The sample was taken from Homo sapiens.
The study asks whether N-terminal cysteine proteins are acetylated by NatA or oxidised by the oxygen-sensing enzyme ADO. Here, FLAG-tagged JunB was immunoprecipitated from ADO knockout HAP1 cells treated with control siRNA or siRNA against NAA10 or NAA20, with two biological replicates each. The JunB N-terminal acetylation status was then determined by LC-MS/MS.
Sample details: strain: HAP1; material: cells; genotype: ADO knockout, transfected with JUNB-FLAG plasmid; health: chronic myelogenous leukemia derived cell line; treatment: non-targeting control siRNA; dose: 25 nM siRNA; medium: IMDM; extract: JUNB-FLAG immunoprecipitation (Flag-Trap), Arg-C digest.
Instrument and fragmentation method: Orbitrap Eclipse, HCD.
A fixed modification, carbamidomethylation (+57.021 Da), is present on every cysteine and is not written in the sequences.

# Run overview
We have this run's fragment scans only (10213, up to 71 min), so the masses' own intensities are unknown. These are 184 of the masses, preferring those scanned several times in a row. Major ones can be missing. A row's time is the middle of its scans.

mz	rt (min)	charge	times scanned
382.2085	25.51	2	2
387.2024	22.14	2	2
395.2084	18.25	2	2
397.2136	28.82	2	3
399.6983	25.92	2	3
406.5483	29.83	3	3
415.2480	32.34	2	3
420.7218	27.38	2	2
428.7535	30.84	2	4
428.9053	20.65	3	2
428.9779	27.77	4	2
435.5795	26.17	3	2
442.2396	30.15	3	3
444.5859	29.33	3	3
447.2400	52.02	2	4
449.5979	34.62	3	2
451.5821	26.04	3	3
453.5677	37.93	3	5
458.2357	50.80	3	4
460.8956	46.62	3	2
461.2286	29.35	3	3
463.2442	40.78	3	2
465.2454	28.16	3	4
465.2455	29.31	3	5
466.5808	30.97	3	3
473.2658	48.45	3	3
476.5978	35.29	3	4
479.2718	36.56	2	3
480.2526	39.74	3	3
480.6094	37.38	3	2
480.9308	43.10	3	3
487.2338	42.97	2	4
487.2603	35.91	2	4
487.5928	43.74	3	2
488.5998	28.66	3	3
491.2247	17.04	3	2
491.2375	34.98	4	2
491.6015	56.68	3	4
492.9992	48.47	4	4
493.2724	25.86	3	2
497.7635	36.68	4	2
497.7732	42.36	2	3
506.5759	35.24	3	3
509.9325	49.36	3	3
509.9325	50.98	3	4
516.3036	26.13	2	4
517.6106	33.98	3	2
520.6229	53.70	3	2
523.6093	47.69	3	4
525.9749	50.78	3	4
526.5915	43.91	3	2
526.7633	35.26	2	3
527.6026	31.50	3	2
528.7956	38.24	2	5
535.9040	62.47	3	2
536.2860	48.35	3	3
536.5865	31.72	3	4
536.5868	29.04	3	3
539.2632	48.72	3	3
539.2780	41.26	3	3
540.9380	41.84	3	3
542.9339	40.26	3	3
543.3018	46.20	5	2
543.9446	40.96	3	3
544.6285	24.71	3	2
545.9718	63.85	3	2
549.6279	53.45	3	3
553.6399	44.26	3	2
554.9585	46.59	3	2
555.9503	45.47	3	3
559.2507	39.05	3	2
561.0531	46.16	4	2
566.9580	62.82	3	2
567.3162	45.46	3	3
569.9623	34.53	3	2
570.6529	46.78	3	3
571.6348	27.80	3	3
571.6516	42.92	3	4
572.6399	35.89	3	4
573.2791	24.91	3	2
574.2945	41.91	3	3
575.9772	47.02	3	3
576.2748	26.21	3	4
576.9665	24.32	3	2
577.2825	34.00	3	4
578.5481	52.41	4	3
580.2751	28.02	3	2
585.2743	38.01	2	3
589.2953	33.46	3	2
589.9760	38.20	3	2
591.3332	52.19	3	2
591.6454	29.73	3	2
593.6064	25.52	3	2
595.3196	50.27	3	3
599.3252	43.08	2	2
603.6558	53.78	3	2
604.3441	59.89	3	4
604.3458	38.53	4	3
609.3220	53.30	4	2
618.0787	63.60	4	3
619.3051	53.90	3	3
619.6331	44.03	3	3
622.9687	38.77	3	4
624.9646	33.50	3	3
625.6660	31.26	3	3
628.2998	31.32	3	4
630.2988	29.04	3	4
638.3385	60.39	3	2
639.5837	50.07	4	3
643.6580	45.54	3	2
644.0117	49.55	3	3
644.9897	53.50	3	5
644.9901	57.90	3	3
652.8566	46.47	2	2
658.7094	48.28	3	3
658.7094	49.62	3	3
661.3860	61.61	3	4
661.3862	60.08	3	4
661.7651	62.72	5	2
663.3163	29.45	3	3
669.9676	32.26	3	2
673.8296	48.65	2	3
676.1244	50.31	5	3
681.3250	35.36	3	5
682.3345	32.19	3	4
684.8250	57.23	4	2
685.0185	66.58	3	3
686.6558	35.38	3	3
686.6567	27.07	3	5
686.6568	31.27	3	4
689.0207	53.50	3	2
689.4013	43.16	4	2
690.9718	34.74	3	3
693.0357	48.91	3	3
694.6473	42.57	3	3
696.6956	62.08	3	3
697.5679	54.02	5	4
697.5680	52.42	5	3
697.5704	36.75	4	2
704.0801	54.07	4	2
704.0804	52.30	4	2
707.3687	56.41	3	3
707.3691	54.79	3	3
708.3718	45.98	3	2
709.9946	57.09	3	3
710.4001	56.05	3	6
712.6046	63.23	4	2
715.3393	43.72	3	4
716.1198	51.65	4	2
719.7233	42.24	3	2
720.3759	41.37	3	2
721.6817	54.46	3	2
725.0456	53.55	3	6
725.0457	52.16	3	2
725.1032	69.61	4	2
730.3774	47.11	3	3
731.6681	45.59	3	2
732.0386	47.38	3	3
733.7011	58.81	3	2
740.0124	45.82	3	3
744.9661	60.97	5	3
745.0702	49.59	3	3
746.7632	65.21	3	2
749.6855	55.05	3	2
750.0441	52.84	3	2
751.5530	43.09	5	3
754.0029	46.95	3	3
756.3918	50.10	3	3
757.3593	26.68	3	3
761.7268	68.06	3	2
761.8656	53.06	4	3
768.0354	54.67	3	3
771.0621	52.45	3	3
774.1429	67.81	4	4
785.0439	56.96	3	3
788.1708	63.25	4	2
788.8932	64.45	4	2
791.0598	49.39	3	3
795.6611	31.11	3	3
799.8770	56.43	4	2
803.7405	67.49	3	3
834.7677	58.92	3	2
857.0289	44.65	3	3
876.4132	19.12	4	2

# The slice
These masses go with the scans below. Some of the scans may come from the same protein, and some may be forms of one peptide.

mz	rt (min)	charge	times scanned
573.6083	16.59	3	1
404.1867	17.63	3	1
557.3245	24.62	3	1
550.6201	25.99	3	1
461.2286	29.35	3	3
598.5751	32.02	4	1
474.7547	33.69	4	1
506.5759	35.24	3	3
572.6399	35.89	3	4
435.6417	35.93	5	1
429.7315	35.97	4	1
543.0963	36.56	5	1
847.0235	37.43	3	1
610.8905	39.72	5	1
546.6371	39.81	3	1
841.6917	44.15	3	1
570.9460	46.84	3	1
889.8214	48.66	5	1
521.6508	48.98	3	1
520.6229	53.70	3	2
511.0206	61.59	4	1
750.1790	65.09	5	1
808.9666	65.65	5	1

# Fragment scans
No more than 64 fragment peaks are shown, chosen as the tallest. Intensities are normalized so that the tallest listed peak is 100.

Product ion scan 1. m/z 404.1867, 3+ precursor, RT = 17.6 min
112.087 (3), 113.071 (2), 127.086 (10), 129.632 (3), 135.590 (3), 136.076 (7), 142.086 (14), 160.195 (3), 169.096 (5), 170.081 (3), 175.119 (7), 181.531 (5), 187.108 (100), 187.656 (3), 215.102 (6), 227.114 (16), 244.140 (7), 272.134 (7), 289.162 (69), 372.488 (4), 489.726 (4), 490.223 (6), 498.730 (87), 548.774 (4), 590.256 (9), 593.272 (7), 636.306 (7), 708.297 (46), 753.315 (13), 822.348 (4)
Ions assigned: 112.09 is imm(R-NH3); 136.08 is imm(Y); 175.12 is y(1); 187.11 is a(2); 215.10 is b(2); 244.14 is int(SR); 272.13 is y(2)-NH3; 289.16 is y(2); 489.73 is y(8)-H2O^2; 490.22 is y(8)-NH3^2; 498.73 is y(8)^2; 590.26 is y(5); 753.32 is y(6)
Sequence: DVSRYGEDNR
Estimated confidence: 99%

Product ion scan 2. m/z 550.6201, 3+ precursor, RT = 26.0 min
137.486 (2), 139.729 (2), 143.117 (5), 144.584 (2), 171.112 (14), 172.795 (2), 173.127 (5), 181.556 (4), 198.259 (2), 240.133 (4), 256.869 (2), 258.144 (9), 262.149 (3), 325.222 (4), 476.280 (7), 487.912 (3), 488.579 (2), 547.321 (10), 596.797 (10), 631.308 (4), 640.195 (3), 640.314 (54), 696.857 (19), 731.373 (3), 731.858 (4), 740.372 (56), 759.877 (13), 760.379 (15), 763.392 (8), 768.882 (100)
Ions assigned: 143.12 is a(2); 171.11 is b(2); 240.13 is b(3)-H2O; 258.14 is b(3); 262.15 is y(2); 476.28 is y(4); 547.32 is y(5); 596.80 is y(11)^2; 631.31 is y(12)-H2O^2; 640.31 is y(12)^2; 696.86 is y(13)^2; 731.37 is y(14)-H2O^2; 731.86 is y(14)-NH3^2; 740.37 is y(14)^2; 759.88 is y(15)-H2O^2; 760.38 is y(15)-NH3^2; 763.39 is y(7); 768.88 is y(15)^2
Sequence: LGSLSARSDSEATISR
Estimated confidence: 99%

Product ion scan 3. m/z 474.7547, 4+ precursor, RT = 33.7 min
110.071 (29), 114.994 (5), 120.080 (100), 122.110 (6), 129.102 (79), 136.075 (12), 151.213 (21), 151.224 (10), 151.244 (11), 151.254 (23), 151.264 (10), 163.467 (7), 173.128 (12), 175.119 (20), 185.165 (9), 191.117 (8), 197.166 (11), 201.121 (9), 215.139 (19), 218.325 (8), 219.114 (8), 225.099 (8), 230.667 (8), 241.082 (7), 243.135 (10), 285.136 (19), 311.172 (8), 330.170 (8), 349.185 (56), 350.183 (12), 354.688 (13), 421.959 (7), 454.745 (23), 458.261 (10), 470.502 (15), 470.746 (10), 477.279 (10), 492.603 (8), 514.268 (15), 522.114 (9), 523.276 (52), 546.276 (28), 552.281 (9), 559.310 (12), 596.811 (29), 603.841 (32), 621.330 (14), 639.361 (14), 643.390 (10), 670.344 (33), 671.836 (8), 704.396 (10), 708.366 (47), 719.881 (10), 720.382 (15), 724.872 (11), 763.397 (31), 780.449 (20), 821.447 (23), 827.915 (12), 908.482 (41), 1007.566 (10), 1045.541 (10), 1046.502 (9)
Ions assigned: 110.07 is imm(H); 120.08 is imm(F); 175.12 is y(1); 215.14 is int(LE-CO); 225.10 is int(HS); 243.14 is int(LE); 285.14 is int(FH); 311.17 is y(6)^2; 349.19 is y(3); 354.69 is y(7)^2; 454.75 is y(9)^2; 458.26 is b(4); 470.50 is precursor-NH3^4; 477.28 is y(4); 514.27 is y(10)-H2O^2; 523.28 is y(10)^2; 552.28 is y(15)^3; 596.81 is y(11)^2; 621.33 is y(6); 670.34 is y(12)^2; 704.40 is b(6); 708.37 is y(7); 719.88 is y(13)^2; 720.38 is y(13)^2 isotope; 763.40 is y(14)^2; 821.45 is y(8); 827.92 is y(15)^2; 908.48 is y(9); 1045.54 is y(10)
Sequence: KLESVFFHSLSGSKSSR
Estimated confidence: 99%

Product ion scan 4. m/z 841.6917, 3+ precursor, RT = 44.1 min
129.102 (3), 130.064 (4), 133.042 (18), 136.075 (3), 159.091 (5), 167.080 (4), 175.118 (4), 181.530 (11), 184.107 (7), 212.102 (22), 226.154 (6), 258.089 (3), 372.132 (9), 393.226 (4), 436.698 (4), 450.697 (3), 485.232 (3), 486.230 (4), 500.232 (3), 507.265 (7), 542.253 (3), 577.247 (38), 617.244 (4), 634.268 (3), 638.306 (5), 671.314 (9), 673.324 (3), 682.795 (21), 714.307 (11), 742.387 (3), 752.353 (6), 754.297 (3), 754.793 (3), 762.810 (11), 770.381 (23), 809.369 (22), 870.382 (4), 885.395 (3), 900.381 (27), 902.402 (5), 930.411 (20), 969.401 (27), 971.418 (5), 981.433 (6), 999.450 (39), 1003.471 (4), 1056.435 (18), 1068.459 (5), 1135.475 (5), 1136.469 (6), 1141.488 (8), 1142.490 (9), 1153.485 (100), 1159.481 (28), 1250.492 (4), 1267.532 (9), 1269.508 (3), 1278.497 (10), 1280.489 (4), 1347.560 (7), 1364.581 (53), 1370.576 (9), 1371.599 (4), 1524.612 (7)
Ions assigned: 133.04 is imm(C(cam)); 159.09 is imm(W); 175.12 is y(1); 184.11 is int(PN-CO); 212.10 is int(PN); 226.15 is int(PK); 258.09 is int(CP); 372.13 is int(CPN); 393.23 is y(3); 450.70 is b(9)^2; 485.23 is int(PKSGD); 500.23 is b(10)^2; 507.27 is y(4); 542.25 is b(6); 577.25 is y(10)^2; 634.27 is y(11)^2; 638.31 is y(5); 671.31 is int(PKSGDW); 682.80 is y(12)^2; 714.31 is b(8); 752.35 is y(6); 754.30 is y(13)-NH3^2; 754.79 is y(13)-NH3^2 isotope; 762.81 is y(13)^2; 809.37 is y(7); 900.38 is b(9); 969.40 is y(8); 981.43 is b(10)-H2O; 999.45 is b(10); 1056.44 is y(9); 1135.48 is y(10)-H2O; 1136.47 is y(10)-NH3; 1153.49 is y(10); 1159.48 is b(11); 1250.49 is y(11)-NH3; 1267.53 is y(11); 1347.56 is y(12)-NH3; 1364.58 is y(12); 1370.58 is b(13); 1524.61 is y(13)
Sequence: GGDPKSGDWVCPNPSCGNMNFAR
Estimated confidence: 99%

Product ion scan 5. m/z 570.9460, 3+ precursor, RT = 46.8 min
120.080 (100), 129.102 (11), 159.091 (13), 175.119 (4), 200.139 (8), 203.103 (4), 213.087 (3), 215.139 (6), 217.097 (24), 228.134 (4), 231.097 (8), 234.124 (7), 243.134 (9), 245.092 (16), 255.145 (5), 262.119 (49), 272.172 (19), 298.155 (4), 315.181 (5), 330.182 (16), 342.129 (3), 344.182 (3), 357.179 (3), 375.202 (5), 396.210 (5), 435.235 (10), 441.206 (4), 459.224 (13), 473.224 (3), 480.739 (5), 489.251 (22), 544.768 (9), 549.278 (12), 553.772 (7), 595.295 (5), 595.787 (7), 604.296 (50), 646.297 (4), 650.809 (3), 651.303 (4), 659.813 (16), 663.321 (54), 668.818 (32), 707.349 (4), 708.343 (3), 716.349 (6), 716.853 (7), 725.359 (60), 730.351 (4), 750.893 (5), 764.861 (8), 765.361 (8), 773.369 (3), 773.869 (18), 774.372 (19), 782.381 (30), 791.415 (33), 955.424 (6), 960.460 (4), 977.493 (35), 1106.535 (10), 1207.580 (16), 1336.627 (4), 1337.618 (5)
Ions assigned: 120.08 is imm(F); 159.09 is imm(W); 175.12 is y(1); 200.14 is int(NL-CO); 203.10 is int(ET-CO); 213.09 is int(ET-H2O); 215.14 is int(LE-CO); 228.13 is int(NL); 231.10 is int(ET); 234.12 is a(2); 243.13 is int(LE); 245.09 is b(2)-NH3; 255.15 is y(2)-NH3; 262.12 is b(2); 272.17 is y(2); 315.18 is int(WK); 344.18 is int(LET); 357.18 is int(NLE); 375.20 is b(3); 396.21 is y(6)^2; 435.24 is y(3); 473.22 is int(LETE); 480.74 is y(7)-NH3^2; 489.25 is y(7)^2; 544.77 is y(8)-H2O^2; 549.28 is y(4); 553.77 is y(8)^2; 595.30 is y(9)-H2O^2; 595.79 is y(9)-NH3^2; 604.30 is y(9)^2; 646.30 is y(5)-NH3; 659.81 is y(10)-H2O^2; 663.32 is y(5); 668.82 is y(10)^2; 716.35 is y(11)-H2O^2; 716.85 is y(11)-NH3^2; 725.36 is y(11)^2; 773.37 is y(12)-H2O^2; 773.87 is y(12)-NH3^2; 774.37 is y(12)-NH3^2 isotope; 782.38 is y(12)^2; 791.42 is y(6); 960.46 is y(7)-NH3; 977.49 is y(7); 1106.54 is y(8); 1207.58 is y(9); 1336.63 is y(10)
Sequence: FNLETEWKNNYPR
Estimated confidence: 99%

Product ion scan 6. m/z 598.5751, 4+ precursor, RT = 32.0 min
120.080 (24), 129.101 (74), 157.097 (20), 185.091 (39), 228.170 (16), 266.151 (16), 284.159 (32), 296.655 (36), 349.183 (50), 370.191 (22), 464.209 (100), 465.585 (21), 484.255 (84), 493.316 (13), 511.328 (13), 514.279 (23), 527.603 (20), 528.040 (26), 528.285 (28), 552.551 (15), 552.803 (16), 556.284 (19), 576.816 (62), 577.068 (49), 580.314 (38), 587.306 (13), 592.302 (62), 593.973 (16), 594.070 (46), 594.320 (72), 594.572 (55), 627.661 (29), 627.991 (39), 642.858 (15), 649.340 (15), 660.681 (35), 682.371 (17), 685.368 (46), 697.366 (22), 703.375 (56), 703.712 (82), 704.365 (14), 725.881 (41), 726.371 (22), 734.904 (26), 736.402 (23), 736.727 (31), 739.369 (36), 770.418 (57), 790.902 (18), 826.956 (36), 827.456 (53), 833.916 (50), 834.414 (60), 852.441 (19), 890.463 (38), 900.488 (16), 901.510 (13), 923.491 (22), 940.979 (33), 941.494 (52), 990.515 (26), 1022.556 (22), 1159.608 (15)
Ions assigned: 120.08 is imm(F); 157.10 is a(2); 185.09 is b(2); 228.17 is int(VK); 266.15 is b(3)-H2O; 284.16 is b(3); 296.66 is y(5)^2; 349.18 is y(3); 370.19 is y(6)^2; 464.21 is y(4); 484.26 is y(13)^3; 493.32 is b(5)-H2O; 511.33 is b(5); 552.55 is y(20)^4; 552.80 is y(20)^4 isotope; 556.28 is y(15)^3; 576.82 is y(21)^4; 577.07 is y(21)^4 isotope; 580.31 is y(10)^2; 592.30 is y(5); 593.97 is y(16)^3; 594.07 is precursor-H2O^4; 594.32 is precursor-NH3^4; 594.57 is precursor-NH3^4 isotope; 627.66 is y(17)^3; 627.99 is y(17)^3 isotope; 660.68 is y(18)^3; 685.37 is b(13)^2; 697.37 is y(12)^2; 703.38 is y(19)^3; 703.71 is y(19)^3 isotope; 725.88 is y(13)^2; 734.90 is b(14)^2; 736.40 is y(20)^3; 739.37 is y(6); 770.42 is b(15)^2; 826.96 is b(16)^2; 827.46 is b(16)^2 isotope; 833.92 is y(15)^2; 834.41 is y(15)^2 isotope; 852.44 is y(7); 890.46 is y(16)^2; 900.49 is b(17)^2; 923.49 is y(8); 940.98 is y(17)^2; 990.52 is y(18)^2; 1022.56 is y(9); 1159.61 is y(10)
Sequence: SPVKVTLSEGPHHVALFKDSSR
Estimated confidence: 98%

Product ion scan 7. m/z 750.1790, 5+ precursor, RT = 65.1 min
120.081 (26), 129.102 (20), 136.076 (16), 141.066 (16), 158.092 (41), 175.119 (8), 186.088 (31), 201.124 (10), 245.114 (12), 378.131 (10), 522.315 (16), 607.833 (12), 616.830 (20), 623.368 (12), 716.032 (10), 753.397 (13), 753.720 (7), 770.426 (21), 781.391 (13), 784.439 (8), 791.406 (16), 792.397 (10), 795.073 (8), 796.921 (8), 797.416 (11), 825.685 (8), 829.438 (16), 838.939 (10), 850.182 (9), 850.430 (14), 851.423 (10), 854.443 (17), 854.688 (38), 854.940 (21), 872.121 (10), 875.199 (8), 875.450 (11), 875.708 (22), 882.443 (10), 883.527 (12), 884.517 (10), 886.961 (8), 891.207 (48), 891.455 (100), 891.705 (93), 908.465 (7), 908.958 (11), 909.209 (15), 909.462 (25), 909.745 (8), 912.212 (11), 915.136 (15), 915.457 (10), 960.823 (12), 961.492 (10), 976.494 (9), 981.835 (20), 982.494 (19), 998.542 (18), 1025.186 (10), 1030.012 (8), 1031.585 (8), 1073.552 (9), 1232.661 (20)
Ions assigned: 120.08 is imm(F); 158.09 is a(2); 175.12 is y(1); 186.09 is b(2); 378.13 is int(FDD); 522.32 is y(4); 607.83 is y(10)-H2O^2; 616.83 is y(10)^2; 623.37 is y(5); 753.40 is y(19)^3; 770.43 is y(6); 781.39 is y(13)-H2O^2; 791.41 is y(20)^3; 872.12 is y(22)^3; 883.53 is y(7); 915.14 is y(23)^3; 981.84 is y(25)^3; 998.54 is y(8); 1232.66 is y(10)
Sequence: NAFDDLKSLEELNLSHNNLM[Oxidation]SLPHDLFTPLHR
Estimated confidence: 90%

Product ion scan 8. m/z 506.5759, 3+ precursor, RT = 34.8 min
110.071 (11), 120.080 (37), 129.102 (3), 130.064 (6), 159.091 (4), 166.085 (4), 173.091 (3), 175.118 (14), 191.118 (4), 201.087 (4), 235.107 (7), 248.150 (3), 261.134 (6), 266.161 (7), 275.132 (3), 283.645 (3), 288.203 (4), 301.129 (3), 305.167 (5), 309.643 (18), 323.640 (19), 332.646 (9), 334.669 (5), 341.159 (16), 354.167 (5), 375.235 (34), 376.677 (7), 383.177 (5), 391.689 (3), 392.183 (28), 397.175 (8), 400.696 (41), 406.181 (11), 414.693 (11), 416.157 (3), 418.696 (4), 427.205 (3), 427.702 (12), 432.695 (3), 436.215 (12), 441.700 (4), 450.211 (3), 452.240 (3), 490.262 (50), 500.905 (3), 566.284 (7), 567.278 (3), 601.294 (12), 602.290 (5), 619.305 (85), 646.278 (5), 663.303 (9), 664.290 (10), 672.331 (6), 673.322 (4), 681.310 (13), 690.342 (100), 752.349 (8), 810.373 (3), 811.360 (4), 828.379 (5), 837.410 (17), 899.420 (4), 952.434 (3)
Ions assigned: 110.07 is imm(H); 120.08 is imm(F); 159.09 is imm(W); 173.09 is int(AE-CO); 175.12 is y(1); 201.09 is int(AE); 248.15 is b(2)-H2O; 266.16 is b(2); 275.13 is b(4)-NH3^2; 283.65 is b(4)^2; 288.20 is y(2); 301.13 is int(WN); 332.65 is b(5)-NH3^2; 341.16 is b(5)^2; 375.24 is y(3); 406.18 is b(6)-NH3^2; 414.69 is b(6)^2; 416.16 is int(WND); 441.70 is b(7)-NH3^2; 450.21 is b(7)^2; 452.24 is b(3); 490.26 is y(4); 500.91 is precursor-NH3^3; 566.28 is b(4); 601.29 is y(5)-H2O; 619.31 is y(5); 663.30 is b(5)-H2O; 664.29 is b(5)-NH3; 672.33 is y(6)-H2O; 681.31 is b(5); 690.34 is y(6); 810.37 is b(6)-H2O; 811.36 is b(6)-NH3; 828.38 is b(6); 837.41 is y(7); 899.42 is b(7); 952.43 is y(8)
Sequence: HKWNDFAEDSLR
Estimated confidence: 99%

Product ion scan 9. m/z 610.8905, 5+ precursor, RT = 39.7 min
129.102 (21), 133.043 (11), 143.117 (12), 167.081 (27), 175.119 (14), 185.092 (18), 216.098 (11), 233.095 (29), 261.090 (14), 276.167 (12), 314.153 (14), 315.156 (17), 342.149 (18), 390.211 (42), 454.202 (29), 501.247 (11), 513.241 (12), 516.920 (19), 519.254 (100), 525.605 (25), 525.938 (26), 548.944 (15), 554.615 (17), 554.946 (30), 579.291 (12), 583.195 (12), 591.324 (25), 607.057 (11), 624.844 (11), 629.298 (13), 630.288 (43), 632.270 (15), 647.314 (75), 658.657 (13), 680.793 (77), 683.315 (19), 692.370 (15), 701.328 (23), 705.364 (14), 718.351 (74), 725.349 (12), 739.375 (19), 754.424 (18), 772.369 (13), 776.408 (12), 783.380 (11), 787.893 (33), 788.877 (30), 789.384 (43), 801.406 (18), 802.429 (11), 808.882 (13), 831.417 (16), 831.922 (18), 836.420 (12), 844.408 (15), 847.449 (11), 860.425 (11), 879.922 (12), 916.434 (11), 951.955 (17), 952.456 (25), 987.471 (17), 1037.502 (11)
Ions assigned: 133.04 is imm(C(cam)); 175.12 is y(1); 233.10 is a(2); 261.09 is b(2); 276.17 is y(2); 315.16 is y(5)-H2O^2; 342.15 is b(3)-H2O; 390.21 is y(3); 501.25 is y(4)-H2O; 519.25 is y(4); 629.30 is y(5)-H2O; 630.29 is y(5)-NH3; 647.31 is y(5); 701.33 is y(6)-NH3; 718.35 is y(6); 772.37 is y(7)-NH3; 789.38 is y(7); 860.43 is y(8)
Sequence: EMVSQLQRECYLKHDLCAAAQENTR
Estimated confidence: 90%

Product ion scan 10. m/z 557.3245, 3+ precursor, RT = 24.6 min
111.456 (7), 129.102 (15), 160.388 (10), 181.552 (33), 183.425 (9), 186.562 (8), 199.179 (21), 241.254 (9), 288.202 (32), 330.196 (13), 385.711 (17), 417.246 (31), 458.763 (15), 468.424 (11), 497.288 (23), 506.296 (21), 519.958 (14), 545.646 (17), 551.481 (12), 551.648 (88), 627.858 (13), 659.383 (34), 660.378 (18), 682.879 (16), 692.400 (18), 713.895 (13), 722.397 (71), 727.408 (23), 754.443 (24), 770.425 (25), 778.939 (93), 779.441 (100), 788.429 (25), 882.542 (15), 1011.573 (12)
Ions assigned: 199.18 is a(2); 288.20 is y(2); 330.20 is y(5)^2; 385.71 is y(6)-H2O^2; 417.25 is y(3); 458.76 is y(7)^2; 497.29 is b(8)-H2O^2; 506.30 is b(8)^2; 551.65 is precursor-NH3^3; 659.38 is y(5); 682.88 is b(11)-H2O^2; 713.90 is y(11)-NH3^2; 722.40 is y(11)^2; 754.44 is b(6); 770.43 is y(6)-H2O; 778.94 is y(12)^2; 779.44 is y(12)^2 isotope; 788.43 is y(6); 882.54 is b(7); 1011.57 is b(8)
Sequence: ILERLEKENKELR
Estimated confidence: 99%

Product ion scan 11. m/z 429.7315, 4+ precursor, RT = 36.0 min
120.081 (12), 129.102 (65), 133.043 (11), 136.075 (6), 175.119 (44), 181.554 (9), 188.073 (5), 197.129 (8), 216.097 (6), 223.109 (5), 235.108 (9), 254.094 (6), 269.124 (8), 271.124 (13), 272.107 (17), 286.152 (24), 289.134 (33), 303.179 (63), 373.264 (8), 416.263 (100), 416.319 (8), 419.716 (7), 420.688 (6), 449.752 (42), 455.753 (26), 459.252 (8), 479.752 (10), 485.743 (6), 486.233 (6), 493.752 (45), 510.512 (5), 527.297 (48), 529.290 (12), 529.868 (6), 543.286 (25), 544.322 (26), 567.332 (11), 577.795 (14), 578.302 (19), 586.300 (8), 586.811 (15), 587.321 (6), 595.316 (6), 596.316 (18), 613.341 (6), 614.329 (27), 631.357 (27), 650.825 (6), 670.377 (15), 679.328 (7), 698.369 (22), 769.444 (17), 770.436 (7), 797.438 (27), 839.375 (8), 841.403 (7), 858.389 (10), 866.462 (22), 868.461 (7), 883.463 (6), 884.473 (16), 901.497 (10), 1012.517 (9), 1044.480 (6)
Ions assigned: 133.04 is imm(C(cam)); 175.12 is y(1); 216.10 is int(SQ); 271.12 is b(2)-H2O; 272.11 is b(2)-NH3; 286.15 is y(2)-NH3; 289.13 is b(2); 303.18 is y(2); 416.26 is y(3); 419.72 is b(7)-NH3^2; 493.75 is b(8)^2; 527.30 is y(4)-NH3; 543.29 is b(9)^2; 544.32 is y(4); 577.80 is b(10)-H2O^2; 578.30 is b(10)-H2O^2 isotope; 613.34 is y(5)-H2O; 614.33 is y(5)-NH3; 631.36 is y(5); 650.83 is b(11)^2; 698.37 is b(12)-H2O^2
Sequence: KCPAIREMVSQLQR
Estimated confidence: 99%

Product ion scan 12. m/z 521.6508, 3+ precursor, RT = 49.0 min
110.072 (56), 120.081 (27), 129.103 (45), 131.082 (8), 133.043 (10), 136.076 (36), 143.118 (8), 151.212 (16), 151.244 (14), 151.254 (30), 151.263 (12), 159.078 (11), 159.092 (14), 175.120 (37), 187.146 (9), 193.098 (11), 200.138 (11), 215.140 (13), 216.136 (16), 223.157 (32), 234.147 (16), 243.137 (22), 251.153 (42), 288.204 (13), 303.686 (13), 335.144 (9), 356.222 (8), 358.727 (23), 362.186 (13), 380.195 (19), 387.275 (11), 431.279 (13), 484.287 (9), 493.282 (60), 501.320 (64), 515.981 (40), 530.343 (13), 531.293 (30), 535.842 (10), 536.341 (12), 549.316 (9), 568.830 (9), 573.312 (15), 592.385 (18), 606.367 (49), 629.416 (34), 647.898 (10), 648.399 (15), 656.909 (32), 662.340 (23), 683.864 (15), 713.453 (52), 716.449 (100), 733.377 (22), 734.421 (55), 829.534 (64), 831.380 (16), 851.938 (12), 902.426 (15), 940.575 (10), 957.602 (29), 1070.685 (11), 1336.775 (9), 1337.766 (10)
Ions assigned: 110.07 is imm(H); 175.12 is y(1); 215.14 is int(LE-CO); 216.14 is int(SK); 223.16 is a(2); 243.14 is int(LE); 251.15 is b(2); 303.69 is b(5)^2; 356.22 is int(LEI); 358.73 is y(6)^2; 362.19 is b(3)-H2O; 380.20 is b(3); 387.28 is y(3); 493.28 is b(4); 501.32 is y(4); 515.98 is precursor-NH3^3; 535.84 is y(9)^2; 536.34 is y(9)^2 isotope; 592.39 is y(10)^2; 606.37 is b(5); 629.42 is y(5); 647.90 is y(11)-H2O^2; 648.40 is y(11)-NH3^2; 656.91 is y(11)^2; 713.45 is y(12)^2; 716.45 is y(6); 734.42 is b(6); 829.53 is y(7); 940.58 is y(8)-NH3; 957.60 is y(8); 1070.69 is y(9)
Sequence: HLEILQLSKNLVR
Estimated confidence: 99%

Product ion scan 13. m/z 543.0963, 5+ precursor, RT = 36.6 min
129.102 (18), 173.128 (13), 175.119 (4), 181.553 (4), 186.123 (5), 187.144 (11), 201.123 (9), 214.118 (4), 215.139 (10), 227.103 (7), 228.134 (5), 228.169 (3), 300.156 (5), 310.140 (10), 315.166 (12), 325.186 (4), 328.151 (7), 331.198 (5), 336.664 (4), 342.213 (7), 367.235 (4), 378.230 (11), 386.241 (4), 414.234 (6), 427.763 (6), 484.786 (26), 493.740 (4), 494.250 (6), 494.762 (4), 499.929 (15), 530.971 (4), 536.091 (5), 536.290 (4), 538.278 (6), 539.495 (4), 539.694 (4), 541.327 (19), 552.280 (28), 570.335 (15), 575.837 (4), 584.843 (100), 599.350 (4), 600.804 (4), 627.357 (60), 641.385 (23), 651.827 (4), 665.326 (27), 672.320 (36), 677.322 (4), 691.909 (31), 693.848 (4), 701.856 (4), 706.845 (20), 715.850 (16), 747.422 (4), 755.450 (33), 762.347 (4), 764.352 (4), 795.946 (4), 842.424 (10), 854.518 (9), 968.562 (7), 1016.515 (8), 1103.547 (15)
Ions assigned: 173.13 is int(TV-CO); 175.12 is y(1); 186.12 is int(KG); 187.14 is int(TI-CO); 201.12 is int(TV); 214.12 is int(NV); 215.14 is int(TI); 227.10 is int(PE); 228.13 is int(LN); 228.17 is int(VK); 310.14 is int(PET-H2O); 315.17 is int(KEG); 325.19 is b(3)-NH3; 328.15 is int(PET); 342.21 is b(3); 378.23 is y(7)^2; 414.23 is int(VKEG); 427.76 is y(8)^2; 484.79 is y(9)^2; 539.50 is precursor-H2O^5; 539.69 is precursor-NH3^5; 541.33 is y(10)^2; 552.28 is b(10)^2; 570.34 is y(5); 575.84 is y(11)-H2O^2; 584.84 is y(11)^2; 599.35 is b(5); 600.80 is b(11)^2; 627.36 is y(6); 641.39 is y(12)^2; 665.33 is b(12)^2; 691.91 is y(13)^2; 706.85 is b(13)-H2O^2; 715.85 is b(13)^2; 747.42 is y(14)-H2O^2; 755.45 is y(7); 795.95 is y(15)-H2O^2; 854.52 is y(8); 968.56 is y(9); 1016.52 is b(9); 1103.55 is b(10)
Sequence: KNVKEGCTVSPETISLNVKGPGLQR
Estimated confidence: 99%

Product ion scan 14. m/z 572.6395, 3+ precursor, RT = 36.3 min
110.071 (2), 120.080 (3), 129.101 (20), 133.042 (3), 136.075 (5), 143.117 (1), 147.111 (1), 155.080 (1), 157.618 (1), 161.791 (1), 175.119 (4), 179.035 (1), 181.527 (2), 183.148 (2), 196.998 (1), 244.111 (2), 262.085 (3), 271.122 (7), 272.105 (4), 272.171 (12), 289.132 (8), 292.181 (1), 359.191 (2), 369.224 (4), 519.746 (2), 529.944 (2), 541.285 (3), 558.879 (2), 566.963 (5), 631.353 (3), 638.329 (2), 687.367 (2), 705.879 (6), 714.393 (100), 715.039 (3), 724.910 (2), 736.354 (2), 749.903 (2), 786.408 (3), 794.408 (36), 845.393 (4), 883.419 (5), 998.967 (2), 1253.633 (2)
Same neutral mass as scan 11, in a different charge state and at about the same time. Shared peaks include that scan's b(2), y(1) and y(5).
Ions assigned: 133.04 is imm(C(cam)); 175.12 is y(1); 271.12 is b(2)-H2O; 272.11 is b(2)-NH3; 289.13 is b(2); 529.94 is y(13)^3; 566.96 is precursor-NH3^3; 631.35 is y(5); 705.88 is y(12)-NH3^2; 714.39 is y(12)^2; 794.41 is y(13)^2
Sequence: KCPAIREMVSQLQR
Estimated confidence: 90%

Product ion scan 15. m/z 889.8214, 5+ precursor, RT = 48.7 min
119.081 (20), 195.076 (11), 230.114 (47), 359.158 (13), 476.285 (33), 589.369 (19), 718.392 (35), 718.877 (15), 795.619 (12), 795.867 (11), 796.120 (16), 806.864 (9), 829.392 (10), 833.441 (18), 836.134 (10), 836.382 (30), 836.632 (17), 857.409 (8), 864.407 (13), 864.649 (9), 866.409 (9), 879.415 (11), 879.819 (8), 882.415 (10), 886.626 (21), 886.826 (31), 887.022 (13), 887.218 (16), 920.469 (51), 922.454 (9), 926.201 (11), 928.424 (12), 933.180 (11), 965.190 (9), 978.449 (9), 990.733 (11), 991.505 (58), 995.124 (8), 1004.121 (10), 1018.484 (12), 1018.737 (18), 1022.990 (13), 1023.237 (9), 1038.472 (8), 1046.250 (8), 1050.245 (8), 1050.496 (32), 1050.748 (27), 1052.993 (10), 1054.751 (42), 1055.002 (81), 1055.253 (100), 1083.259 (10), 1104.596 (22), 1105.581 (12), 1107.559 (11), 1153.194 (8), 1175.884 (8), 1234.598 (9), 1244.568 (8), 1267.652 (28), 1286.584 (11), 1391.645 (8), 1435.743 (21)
Ions assigned: 230.11 is b(2); 359.16 is b(3); 476.29 is y(4); 589.37 is y(5); 833.44 is y(7); 920.47 is y(8); 991.51 is y(9); 1004.12 is b(24)^3; 1050.50 is b(17)^2; 1052.99 is y(18)^2; 1104.60 is y(10); 1175.88 is b(29)^3; 1267.65 is y(11); 1435.74 is y(13)
Sequence: TQEQCVHNETKNELEKMLKCNEEHPAYLASDEITTVR
Estimated confidence: 90%

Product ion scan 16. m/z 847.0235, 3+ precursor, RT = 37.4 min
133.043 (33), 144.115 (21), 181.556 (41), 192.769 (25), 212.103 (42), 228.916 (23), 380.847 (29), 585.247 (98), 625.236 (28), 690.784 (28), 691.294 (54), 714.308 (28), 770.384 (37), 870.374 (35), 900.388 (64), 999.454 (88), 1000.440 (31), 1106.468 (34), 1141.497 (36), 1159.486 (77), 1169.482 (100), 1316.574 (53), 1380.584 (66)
Against scan 4, this peptide measures about 16.00 Da heavier. The peaks in common include scan 4's b(8), b(9), b(10) and b(11). Shifted by that mass, divided by the ion's charge: scan 4's y(10) to 1169.48, y(10)^2 to 585.25, y(12) to 1380.58.
Ions assigned: 133.04 is imm(C(cam)); 212.10 is int(PN); 585.25 is y(10)^2; 714.31 is b(8); 900.39 is b(9); 999.45 is b(10); 1159.49 is b(11); 1169.48 is y(10); 1380.58 is y(12)
Sequence: GGDPKSGDWVCPNPSCGNM[Oxidation]NFAR
Estimated confidence: 60%

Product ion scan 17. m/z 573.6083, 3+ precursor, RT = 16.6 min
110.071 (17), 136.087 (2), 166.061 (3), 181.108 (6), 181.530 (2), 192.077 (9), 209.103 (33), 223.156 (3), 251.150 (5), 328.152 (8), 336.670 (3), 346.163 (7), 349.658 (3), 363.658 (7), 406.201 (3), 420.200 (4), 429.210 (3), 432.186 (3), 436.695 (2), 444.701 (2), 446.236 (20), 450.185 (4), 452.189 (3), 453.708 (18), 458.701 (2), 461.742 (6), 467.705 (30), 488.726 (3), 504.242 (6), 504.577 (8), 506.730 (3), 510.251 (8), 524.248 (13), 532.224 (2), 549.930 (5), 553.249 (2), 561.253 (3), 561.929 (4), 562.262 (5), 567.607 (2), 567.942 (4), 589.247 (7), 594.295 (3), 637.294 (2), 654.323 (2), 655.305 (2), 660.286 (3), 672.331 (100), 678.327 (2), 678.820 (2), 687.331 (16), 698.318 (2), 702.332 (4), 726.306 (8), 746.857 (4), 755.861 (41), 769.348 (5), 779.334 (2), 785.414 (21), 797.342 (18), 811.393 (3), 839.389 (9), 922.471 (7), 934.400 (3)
Ions assigned: 110.07 is imm(H); 181.11 is a(2); 209.10 is b(2); 223.16 is int(HL-CO); 251.15 is int(HL); 328.15 is b(3)-H2O; 336.67 is y(6)^2; 346.16 is b(3); 429.21 is y(4)-NH3; 446.24 is y(4); 458.70 is b(9)-H2O^2; 461.74 is y(8)^2; 467.71 is b(9)^2; 504.24 is y(14)^3; 504.58 is y(14)^3 isotope; 524.25 is b(10)^2; 532.22 is b(5); 549.93 is y(15)^3; 567.61 is precursor-H2O^3; 567.94 is precursor-H2O^3 isotope; 594.30 is y(11)^2; 637.29 is b(12)^2; 654.32 is y(6)-H2O; 655.31 is y(6)-NH3; 660.29 is b(7); 672.33 is y(6); 678.33 is y(13)-H2O^2; 678.82 is y(13)-NH3^2; 687.33 is y(13)^2; 746.86 is y(14)-H2O^2; 755.86 is y(14)^2; 769.35 is a(8); 779.33 is b(8)-H2O; 785.41 is y(7); 797.34 is b(8); 922.47 is y(8); 934.40 is b(9)
Sequence: AHHGEAGHHLPEPSSR
Estimated confidence: 99%

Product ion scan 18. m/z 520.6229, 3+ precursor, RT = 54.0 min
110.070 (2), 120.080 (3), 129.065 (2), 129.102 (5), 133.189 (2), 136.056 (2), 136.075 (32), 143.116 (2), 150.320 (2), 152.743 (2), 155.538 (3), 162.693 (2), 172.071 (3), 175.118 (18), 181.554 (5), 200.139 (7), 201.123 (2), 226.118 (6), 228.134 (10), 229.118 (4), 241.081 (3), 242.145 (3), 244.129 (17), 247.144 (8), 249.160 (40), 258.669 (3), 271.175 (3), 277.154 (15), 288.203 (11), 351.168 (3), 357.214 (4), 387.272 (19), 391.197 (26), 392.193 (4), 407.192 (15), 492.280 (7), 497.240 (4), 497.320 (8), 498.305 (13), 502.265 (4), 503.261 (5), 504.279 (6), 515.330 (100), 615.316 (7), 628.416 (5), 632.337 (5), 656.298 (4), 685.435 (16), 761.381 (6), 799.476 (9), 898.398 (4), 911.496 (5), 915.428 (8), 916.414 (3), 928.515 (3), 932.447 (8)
Ions assigned: 136.08 is imm(Y); 172.07 is int(NG); 175.12 is y(1); 200.14 is int(LN-CO); 228.13 is int(LN); 249.16 is a(2); 271.18 is y(2)-NH3; 277.15 is b(2); 288.20 is y(2); 387.27 is y(3); 391.20 is b(3); 497.32 is y(4)-H2O; 498.31 is y(4)-NH3; 504.28 is b(4); 515.33 is y(4); 615.32 is b(5)-NH3; 628.42 is y(5); 632.34 is b(5); 685.44 is y(6); 761.38 is b(6); 799.48 is y(7); 911.50 is y(8)-NH3; 915.43 is b(8)-NH3; 928.52 is y(8); 932.45 is b(8)
Sequence: YLNLQENGIQVIR
Estimated confidence: 99%

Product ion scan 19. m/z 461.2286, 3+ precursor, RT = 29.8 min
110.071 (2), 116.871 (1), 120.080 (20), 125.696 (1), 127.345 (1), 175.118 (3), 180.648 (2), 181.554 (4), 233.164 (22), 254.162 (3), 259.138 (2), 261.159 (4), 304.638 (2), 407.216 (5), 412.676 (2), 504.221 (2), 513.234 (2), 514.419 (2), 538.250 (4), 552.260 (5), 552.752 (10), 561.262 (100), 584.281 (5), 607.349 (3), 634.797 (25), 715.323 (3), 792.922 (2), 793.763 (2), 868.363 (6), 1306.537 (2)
Ions assigned: 120.08 is imm(F); 175.12 is y(1); 233.16 is a(2); 254.16 is int(PR); 259.14 is y(2)-NH3; 261.16 is b(2); 504.22 is y(9)-NH3^2; 538.25 is y(4); 552.26 is y(10)-H2O^2; 552.75 is y(10)-NH3^2; 561.26 is y(10)^2; 584.28 is int(PRGSGE); 634.80 is y(11)^2; 868.36 is y(8)
Sequence: IFPRGSGEMMTR
Estimated confidence: 90%

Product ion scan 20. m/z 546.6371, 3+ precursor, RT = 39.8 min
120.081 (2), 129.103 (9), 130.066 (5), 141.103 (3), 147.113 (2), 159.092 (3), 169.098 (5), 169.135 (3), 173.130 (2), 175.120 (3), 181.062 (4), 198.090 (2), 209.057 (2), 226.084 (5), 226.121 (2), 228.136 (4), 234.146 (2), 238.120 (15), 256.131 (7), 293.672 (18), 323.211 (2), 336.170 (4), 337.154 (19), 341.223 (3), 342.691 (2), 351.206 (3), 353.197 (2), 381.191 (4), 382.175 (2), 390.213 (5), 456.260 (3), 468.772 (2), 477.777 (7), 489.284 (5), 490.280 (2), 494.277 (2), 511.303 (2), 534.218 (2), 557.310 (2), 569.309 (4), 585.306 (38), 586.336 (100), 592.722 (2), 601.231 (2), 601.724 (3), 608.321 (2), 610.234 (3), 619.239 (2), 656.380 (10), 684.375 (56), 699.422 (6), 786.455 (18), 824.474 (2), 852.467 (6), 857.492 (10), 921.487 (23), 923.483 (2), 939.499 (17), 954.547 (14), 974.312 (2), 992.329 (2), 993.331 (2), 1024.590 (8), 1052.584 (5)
Ions assigned: 141.10 is int(PA-CO); 169.10 is int(PA); 175.12 is y(1); 238.12 is int(PAS-H2O); 256.13 is int(PAS); 293.67 is y(5)^2; 342.69 is b(6)^2; 390.21 is y(3); 456.26 is b(4); 468.77 is y(9)-H2O^2; 477.78 is y(9)^2; 489.28 is y(4); 557.31 is a(5); 569.31 is y(5)-NH3; 585.31 is b(5); 586.34 is y(5); 656.38 is a(6); 684.38 is b(6); 699.42 is y(6); 786.46 is y(7); 824.47 is a(8); 852.47 is b(8); 857.49 is y(8); 921.49 is b(9)-H2O; 939.50 is b(9); 954.55 is y(9); 1024.59 is a(10); 1052.58 is b(10)
Sequence: RDLAEVPASIPVNTR
Estimated confidence: 99%

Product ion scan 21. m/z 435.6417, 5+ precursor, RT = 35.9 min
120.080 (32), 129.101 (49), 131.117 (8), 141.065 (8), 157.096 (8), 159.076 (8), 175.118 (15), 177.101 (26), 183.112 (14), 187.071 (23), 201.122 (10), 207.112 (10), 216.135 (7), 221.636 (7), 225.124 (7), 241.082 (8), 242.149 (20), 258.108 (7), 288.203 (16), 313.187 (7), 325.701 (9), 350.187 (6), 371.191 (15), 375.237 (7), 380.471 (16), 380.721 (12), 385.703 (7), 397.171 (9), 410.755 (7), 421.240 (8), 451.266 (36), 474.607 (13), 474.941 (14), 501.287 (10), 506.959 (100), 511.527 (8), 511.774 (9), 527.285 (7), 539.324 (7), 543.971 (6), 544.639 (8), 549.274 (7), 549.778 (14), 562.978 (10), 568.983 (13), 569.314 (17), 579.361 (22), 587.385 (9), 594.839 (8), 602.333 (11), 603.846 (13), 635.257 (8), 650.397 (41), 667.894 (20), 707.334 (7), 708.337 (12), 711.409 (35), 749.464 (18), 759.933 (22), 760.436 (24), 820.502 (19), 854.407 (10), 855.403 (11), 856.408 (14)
Ions assigned: 129.10 is int(VG-CO); 157.10 is int(VG); 159.08 is int(GE-CO); 175.12 is y(1); 187.07 is int(GE); 216.14 is int(SK); 225.12 is b(2)-NH3; 242.15 is b(2); 258.11 is int(QE); 288.20 is y(2); 313.19 is int(PSK); 325.70 is y(5)^2; 371.19 is b(3); 375.24 is y(6)^2; 410.76 is y(7)^2; 451.27 is y(3); 474.61 is y(12)^3; 474.94 is y(12)^3 isotope; 506.96 is y(13)^3; 527.29 is b(5); 539.32 is y(9)^2; 549.27 is b(10)^2; 568.98 is y(15)^3; 569.31 is y(15)^3 isotope; 579.36 is y(4); 594.84 is y(10)-H2O^2; 603.85 is y(10)^2; 650.40 is y(5); 667.89 is y(11)^2; 711.41 is y(12)^2; 749.46 is y(6); 759.93 is y(13)^2; 760.44 is y(13)^2 isotope; 820.50 is y(7)
Sequence: IQEVGEPSKEEKAVAKYLR
Estimated confidence: 99%

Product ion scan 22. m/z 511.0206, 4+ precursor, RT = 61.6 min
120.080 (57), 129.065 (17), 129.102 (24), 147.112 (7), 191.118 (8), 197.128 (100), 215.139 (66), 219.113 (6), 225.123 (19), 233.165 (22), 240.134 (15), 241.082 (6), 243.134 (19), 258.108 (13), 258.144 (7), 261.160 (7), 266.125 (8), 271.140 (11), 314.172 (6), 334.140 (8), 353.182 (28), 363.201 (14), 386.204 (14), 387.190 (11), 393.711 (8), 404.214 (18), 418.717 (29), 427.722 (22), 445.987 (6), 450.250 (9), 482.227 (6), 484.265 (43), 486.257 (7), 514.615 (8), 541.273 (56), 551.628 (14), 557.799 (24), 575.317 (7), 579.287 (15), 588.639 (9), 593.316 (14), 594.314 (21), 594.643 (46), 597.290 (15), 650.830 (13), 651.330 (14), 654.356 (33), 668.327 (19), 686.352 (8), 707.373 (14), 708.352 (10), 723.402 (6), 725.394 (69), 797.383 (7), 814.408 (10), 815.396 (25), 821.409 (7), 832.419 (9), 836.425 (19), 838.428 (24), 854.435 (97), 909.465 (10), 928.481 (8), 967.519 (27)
Ions assigned: 120.08 is imm(F); 129.10 is y(1)-H2O; 147.11 is y(1); 191.12 is int(AF-CO); 215.14 is a(2); 219.11 is int(AF); 225.12 is b(2)-H2O; 233.17 is int(FI-CO); 243.13 is b(2); 258.11 is int(QE); 258.14 is y(2)-H2O; 261.16 is int(FI); 266.13 is int(HQ); 271.14 is y(4)^2; 314.17 is int(IEA); 334.14 is int(DAF); 353.18 is b(3)-H2O; 363.20 is y(6)^2; 386.20 is y(3)-H2O; 387.19 is y(3)-NH3; 404.21 is y(3); 418.72 is y(7)-H2O^2; 427.72 is y(7)^2; 482.23 is b(4)-H2O; 484.27 is y(8)^2; 486.26 is int(EKLD); 514.62 is y(13)^3; 541.27 is y(4); 557.80 is y(9)^2; 593.32 is y(10)^2; 594.31 is b(10)^2; 650.83 is y(11)^2; 651.33 is y(11)^2 isotope; 654.36 is y(5); 707.37 is y(12)^2; 723.40 is b(6)-H2O; 725.39 is y(6); 836.43 is y(7)-H2O; 838.43 is b(7)-H2O; 854.44 is y(7); 909.47 is b(8)-H2O; 967.52 is y(8)
Sequence: EIQEKLDAFIEALHQEK
Estimated confidence: 99%

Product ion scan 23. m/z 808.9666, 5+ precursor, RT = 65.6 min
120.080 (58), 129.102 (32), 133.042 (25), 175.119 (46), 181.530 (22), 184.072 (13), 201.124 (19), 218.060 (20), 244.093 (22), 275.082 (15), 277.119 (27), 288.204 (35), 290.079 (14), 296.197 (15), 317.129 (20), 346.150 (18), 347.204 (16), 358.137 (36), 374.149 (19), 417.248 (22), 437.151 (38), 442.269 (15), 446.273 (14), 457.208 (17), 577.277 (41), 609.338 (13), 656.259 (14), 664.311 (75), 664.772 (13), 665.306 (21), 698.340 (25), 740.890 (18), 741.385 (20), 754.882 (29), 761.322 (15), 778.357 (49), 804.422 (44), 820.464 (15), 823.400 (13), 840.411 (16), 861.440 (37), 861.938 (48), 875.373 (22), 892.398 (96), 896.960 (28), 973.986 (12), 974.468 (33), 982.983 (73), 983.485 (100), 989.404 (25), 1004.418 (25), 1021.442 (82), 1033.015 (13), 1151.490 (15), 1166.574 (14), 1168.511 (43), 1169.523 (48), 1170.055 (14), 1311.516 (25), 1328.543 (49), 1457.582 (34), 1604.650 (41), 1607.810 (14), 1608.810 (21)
Ions assigned: 120.08 is imm(F); 133.04 is imm(C(cam)); 175.12 is y(1); 201.12 is b(2); 218.06 is int(GC); 244.09 is int(EN); 275.08 is int(GCG); 277.12 is int(FE); 288.20 is y(2); 296.20 is b(3)-H2O; 317.13 is int(VGC); 358.14 is int(ENN); 374.15 is int(VGCG); 417.25 is y(3); 437.15 is int(FEC); 442.27 is b(4); 577.28 is y(4); 656.26 is y(10)-NH3^2; 664.31 is y(5); 664.77 is y(10)^2; 698.34 is b(12)^2; 754.88 is b(13)^2; 761.32 is y(6)-NH3; 778.36 is y(6); 804.42 is b(14)^2; 840.41 is b(8)-NH3; 861.44 is b(15)^2; 861.94 is b(15)^2 isotope; 875.37 is y(7)-NH3; 892.40 is y(7); 896.96 is b(16)^2; 973.99 is b(18)-H2O^2; 974.47 is b(18)-NH3^2; 982.98 is b(18)^2; 983.49 is b(18)^2 isotope; 989.40 is y(16)^2; 1004.42 is y(8)-NH3; 1021.44 is y(8); 1151.49 is y(9)-NH3; 1168.51 is y(9); 1169.52 is y(9) isotope; 1311.52 is y(10)-NH3; 1328.54 is y(10); 1457.58 is y(11); 1604.65 is y(12); 1607.81 is b(14); 1608.81 is b(14) isotope
Sequence: LSLQNTAEIQHCLVNAGDVGCGVFECFENNSCEIR
Estimated confidence: 99%

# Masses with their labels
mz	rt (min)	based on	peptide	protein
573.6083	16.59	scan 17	AHHGEAGHHLPEPSSR	STC2
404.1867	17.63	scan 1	DVSRYGEDNR	TAF15
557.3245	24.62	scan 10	ILERLEKENKELR	OPA1
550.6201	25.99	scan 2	LGSLSARSDSEATISR	CEP170
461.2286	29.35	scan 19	IFPRGSGEMMTR	OPA1
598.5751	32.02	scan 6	SPVKVTLSEGPHHVALFKDSSR	OPA1
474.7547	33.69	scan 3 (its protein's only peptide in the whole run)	KLESVFFHSLSGSKSSR	SRFBP1 (rests on one peptide)
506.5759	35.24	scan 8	HKWNDFAEDSLR	OPA1
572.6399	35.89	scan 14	KCPAIREMVSQLQR	STC2
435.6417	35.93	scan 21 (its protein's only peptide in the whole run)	IQEVGEPSKEEKAVAKYLR	SEC62 (rests on one peptide)
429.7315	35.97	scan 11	KCPAIREMVSQLQR	STC2
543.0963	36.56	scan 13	KNVKEGCTVSPETISLNVKGPGLQR	OPA1
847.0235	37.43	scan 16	GGDPKSGDWVCPNPSCGNM[Oxidation]NFAR (uncertain)	TAF15, if the peptide is right
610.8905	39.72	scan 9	EMVSQLQRECYLKHDLCAAAQENTR	STC2
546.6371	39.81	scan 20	RDLAEVPASIPVNTR	LRRC4B
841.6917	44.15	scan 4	GGDPKSGDWVCPNPSCGNMNFAR	TAF15
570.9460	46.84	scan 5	FNLETEWKNNYPR	OPA1
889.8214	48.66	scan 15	TQEQCVHNETKNELEKMLKCNEEHPAYLASDEITTVR	OPA1
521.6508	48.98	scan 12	HLEILQLSKNLVR	LRRC4B
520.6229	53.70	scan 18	YLNLQENGIQVIR	LRRC4B
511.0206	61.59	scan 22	EIQEKLDAFIEALHQEK	OPA1
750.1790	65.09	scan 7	NAFDDLKSLEELNLSHNNLM[Oxidation]SLPHDLFTPLHR	LRRC4B
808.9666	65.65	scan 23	LSLQNTAEIQHCLVNAGDVGCGVFECFENNSCEIR	STC2

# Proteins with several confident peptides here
- Scans 1 and 4: 2 peptides of TATA-binding protein-associated factor 2N (TAF15, Q92804). These scans cover residues 166-175 and 350-372 of its 592 residues. Scan 16 may belong here too.
- Scans 5, 6, 8, 10, 13, 15, 19 and 22: 8 peptides of Dynamin-like GTPase OPA1, mitochondrial (OPA1, O60313). These scans cover residues 232-244, 313-346, 369-393, 572-584, 712-723, 782-818 and 944-960 of its 960 residues.
- Scans 7, 12, 18 and 20: 4 peptides of Leucine-rich repeat-containing protein 4B (LRRC4B, Q9NT99). These scans cover residues 75-102, 111-123 and 271-302 of its 713 residues.
- Scans 9, 11, 14, 17 and 23: 4 peptides of Stanniocalcin-2 (STC2, O76061). These scans cover residues 45-79, 124-154 and 237-252 of its 302 residues.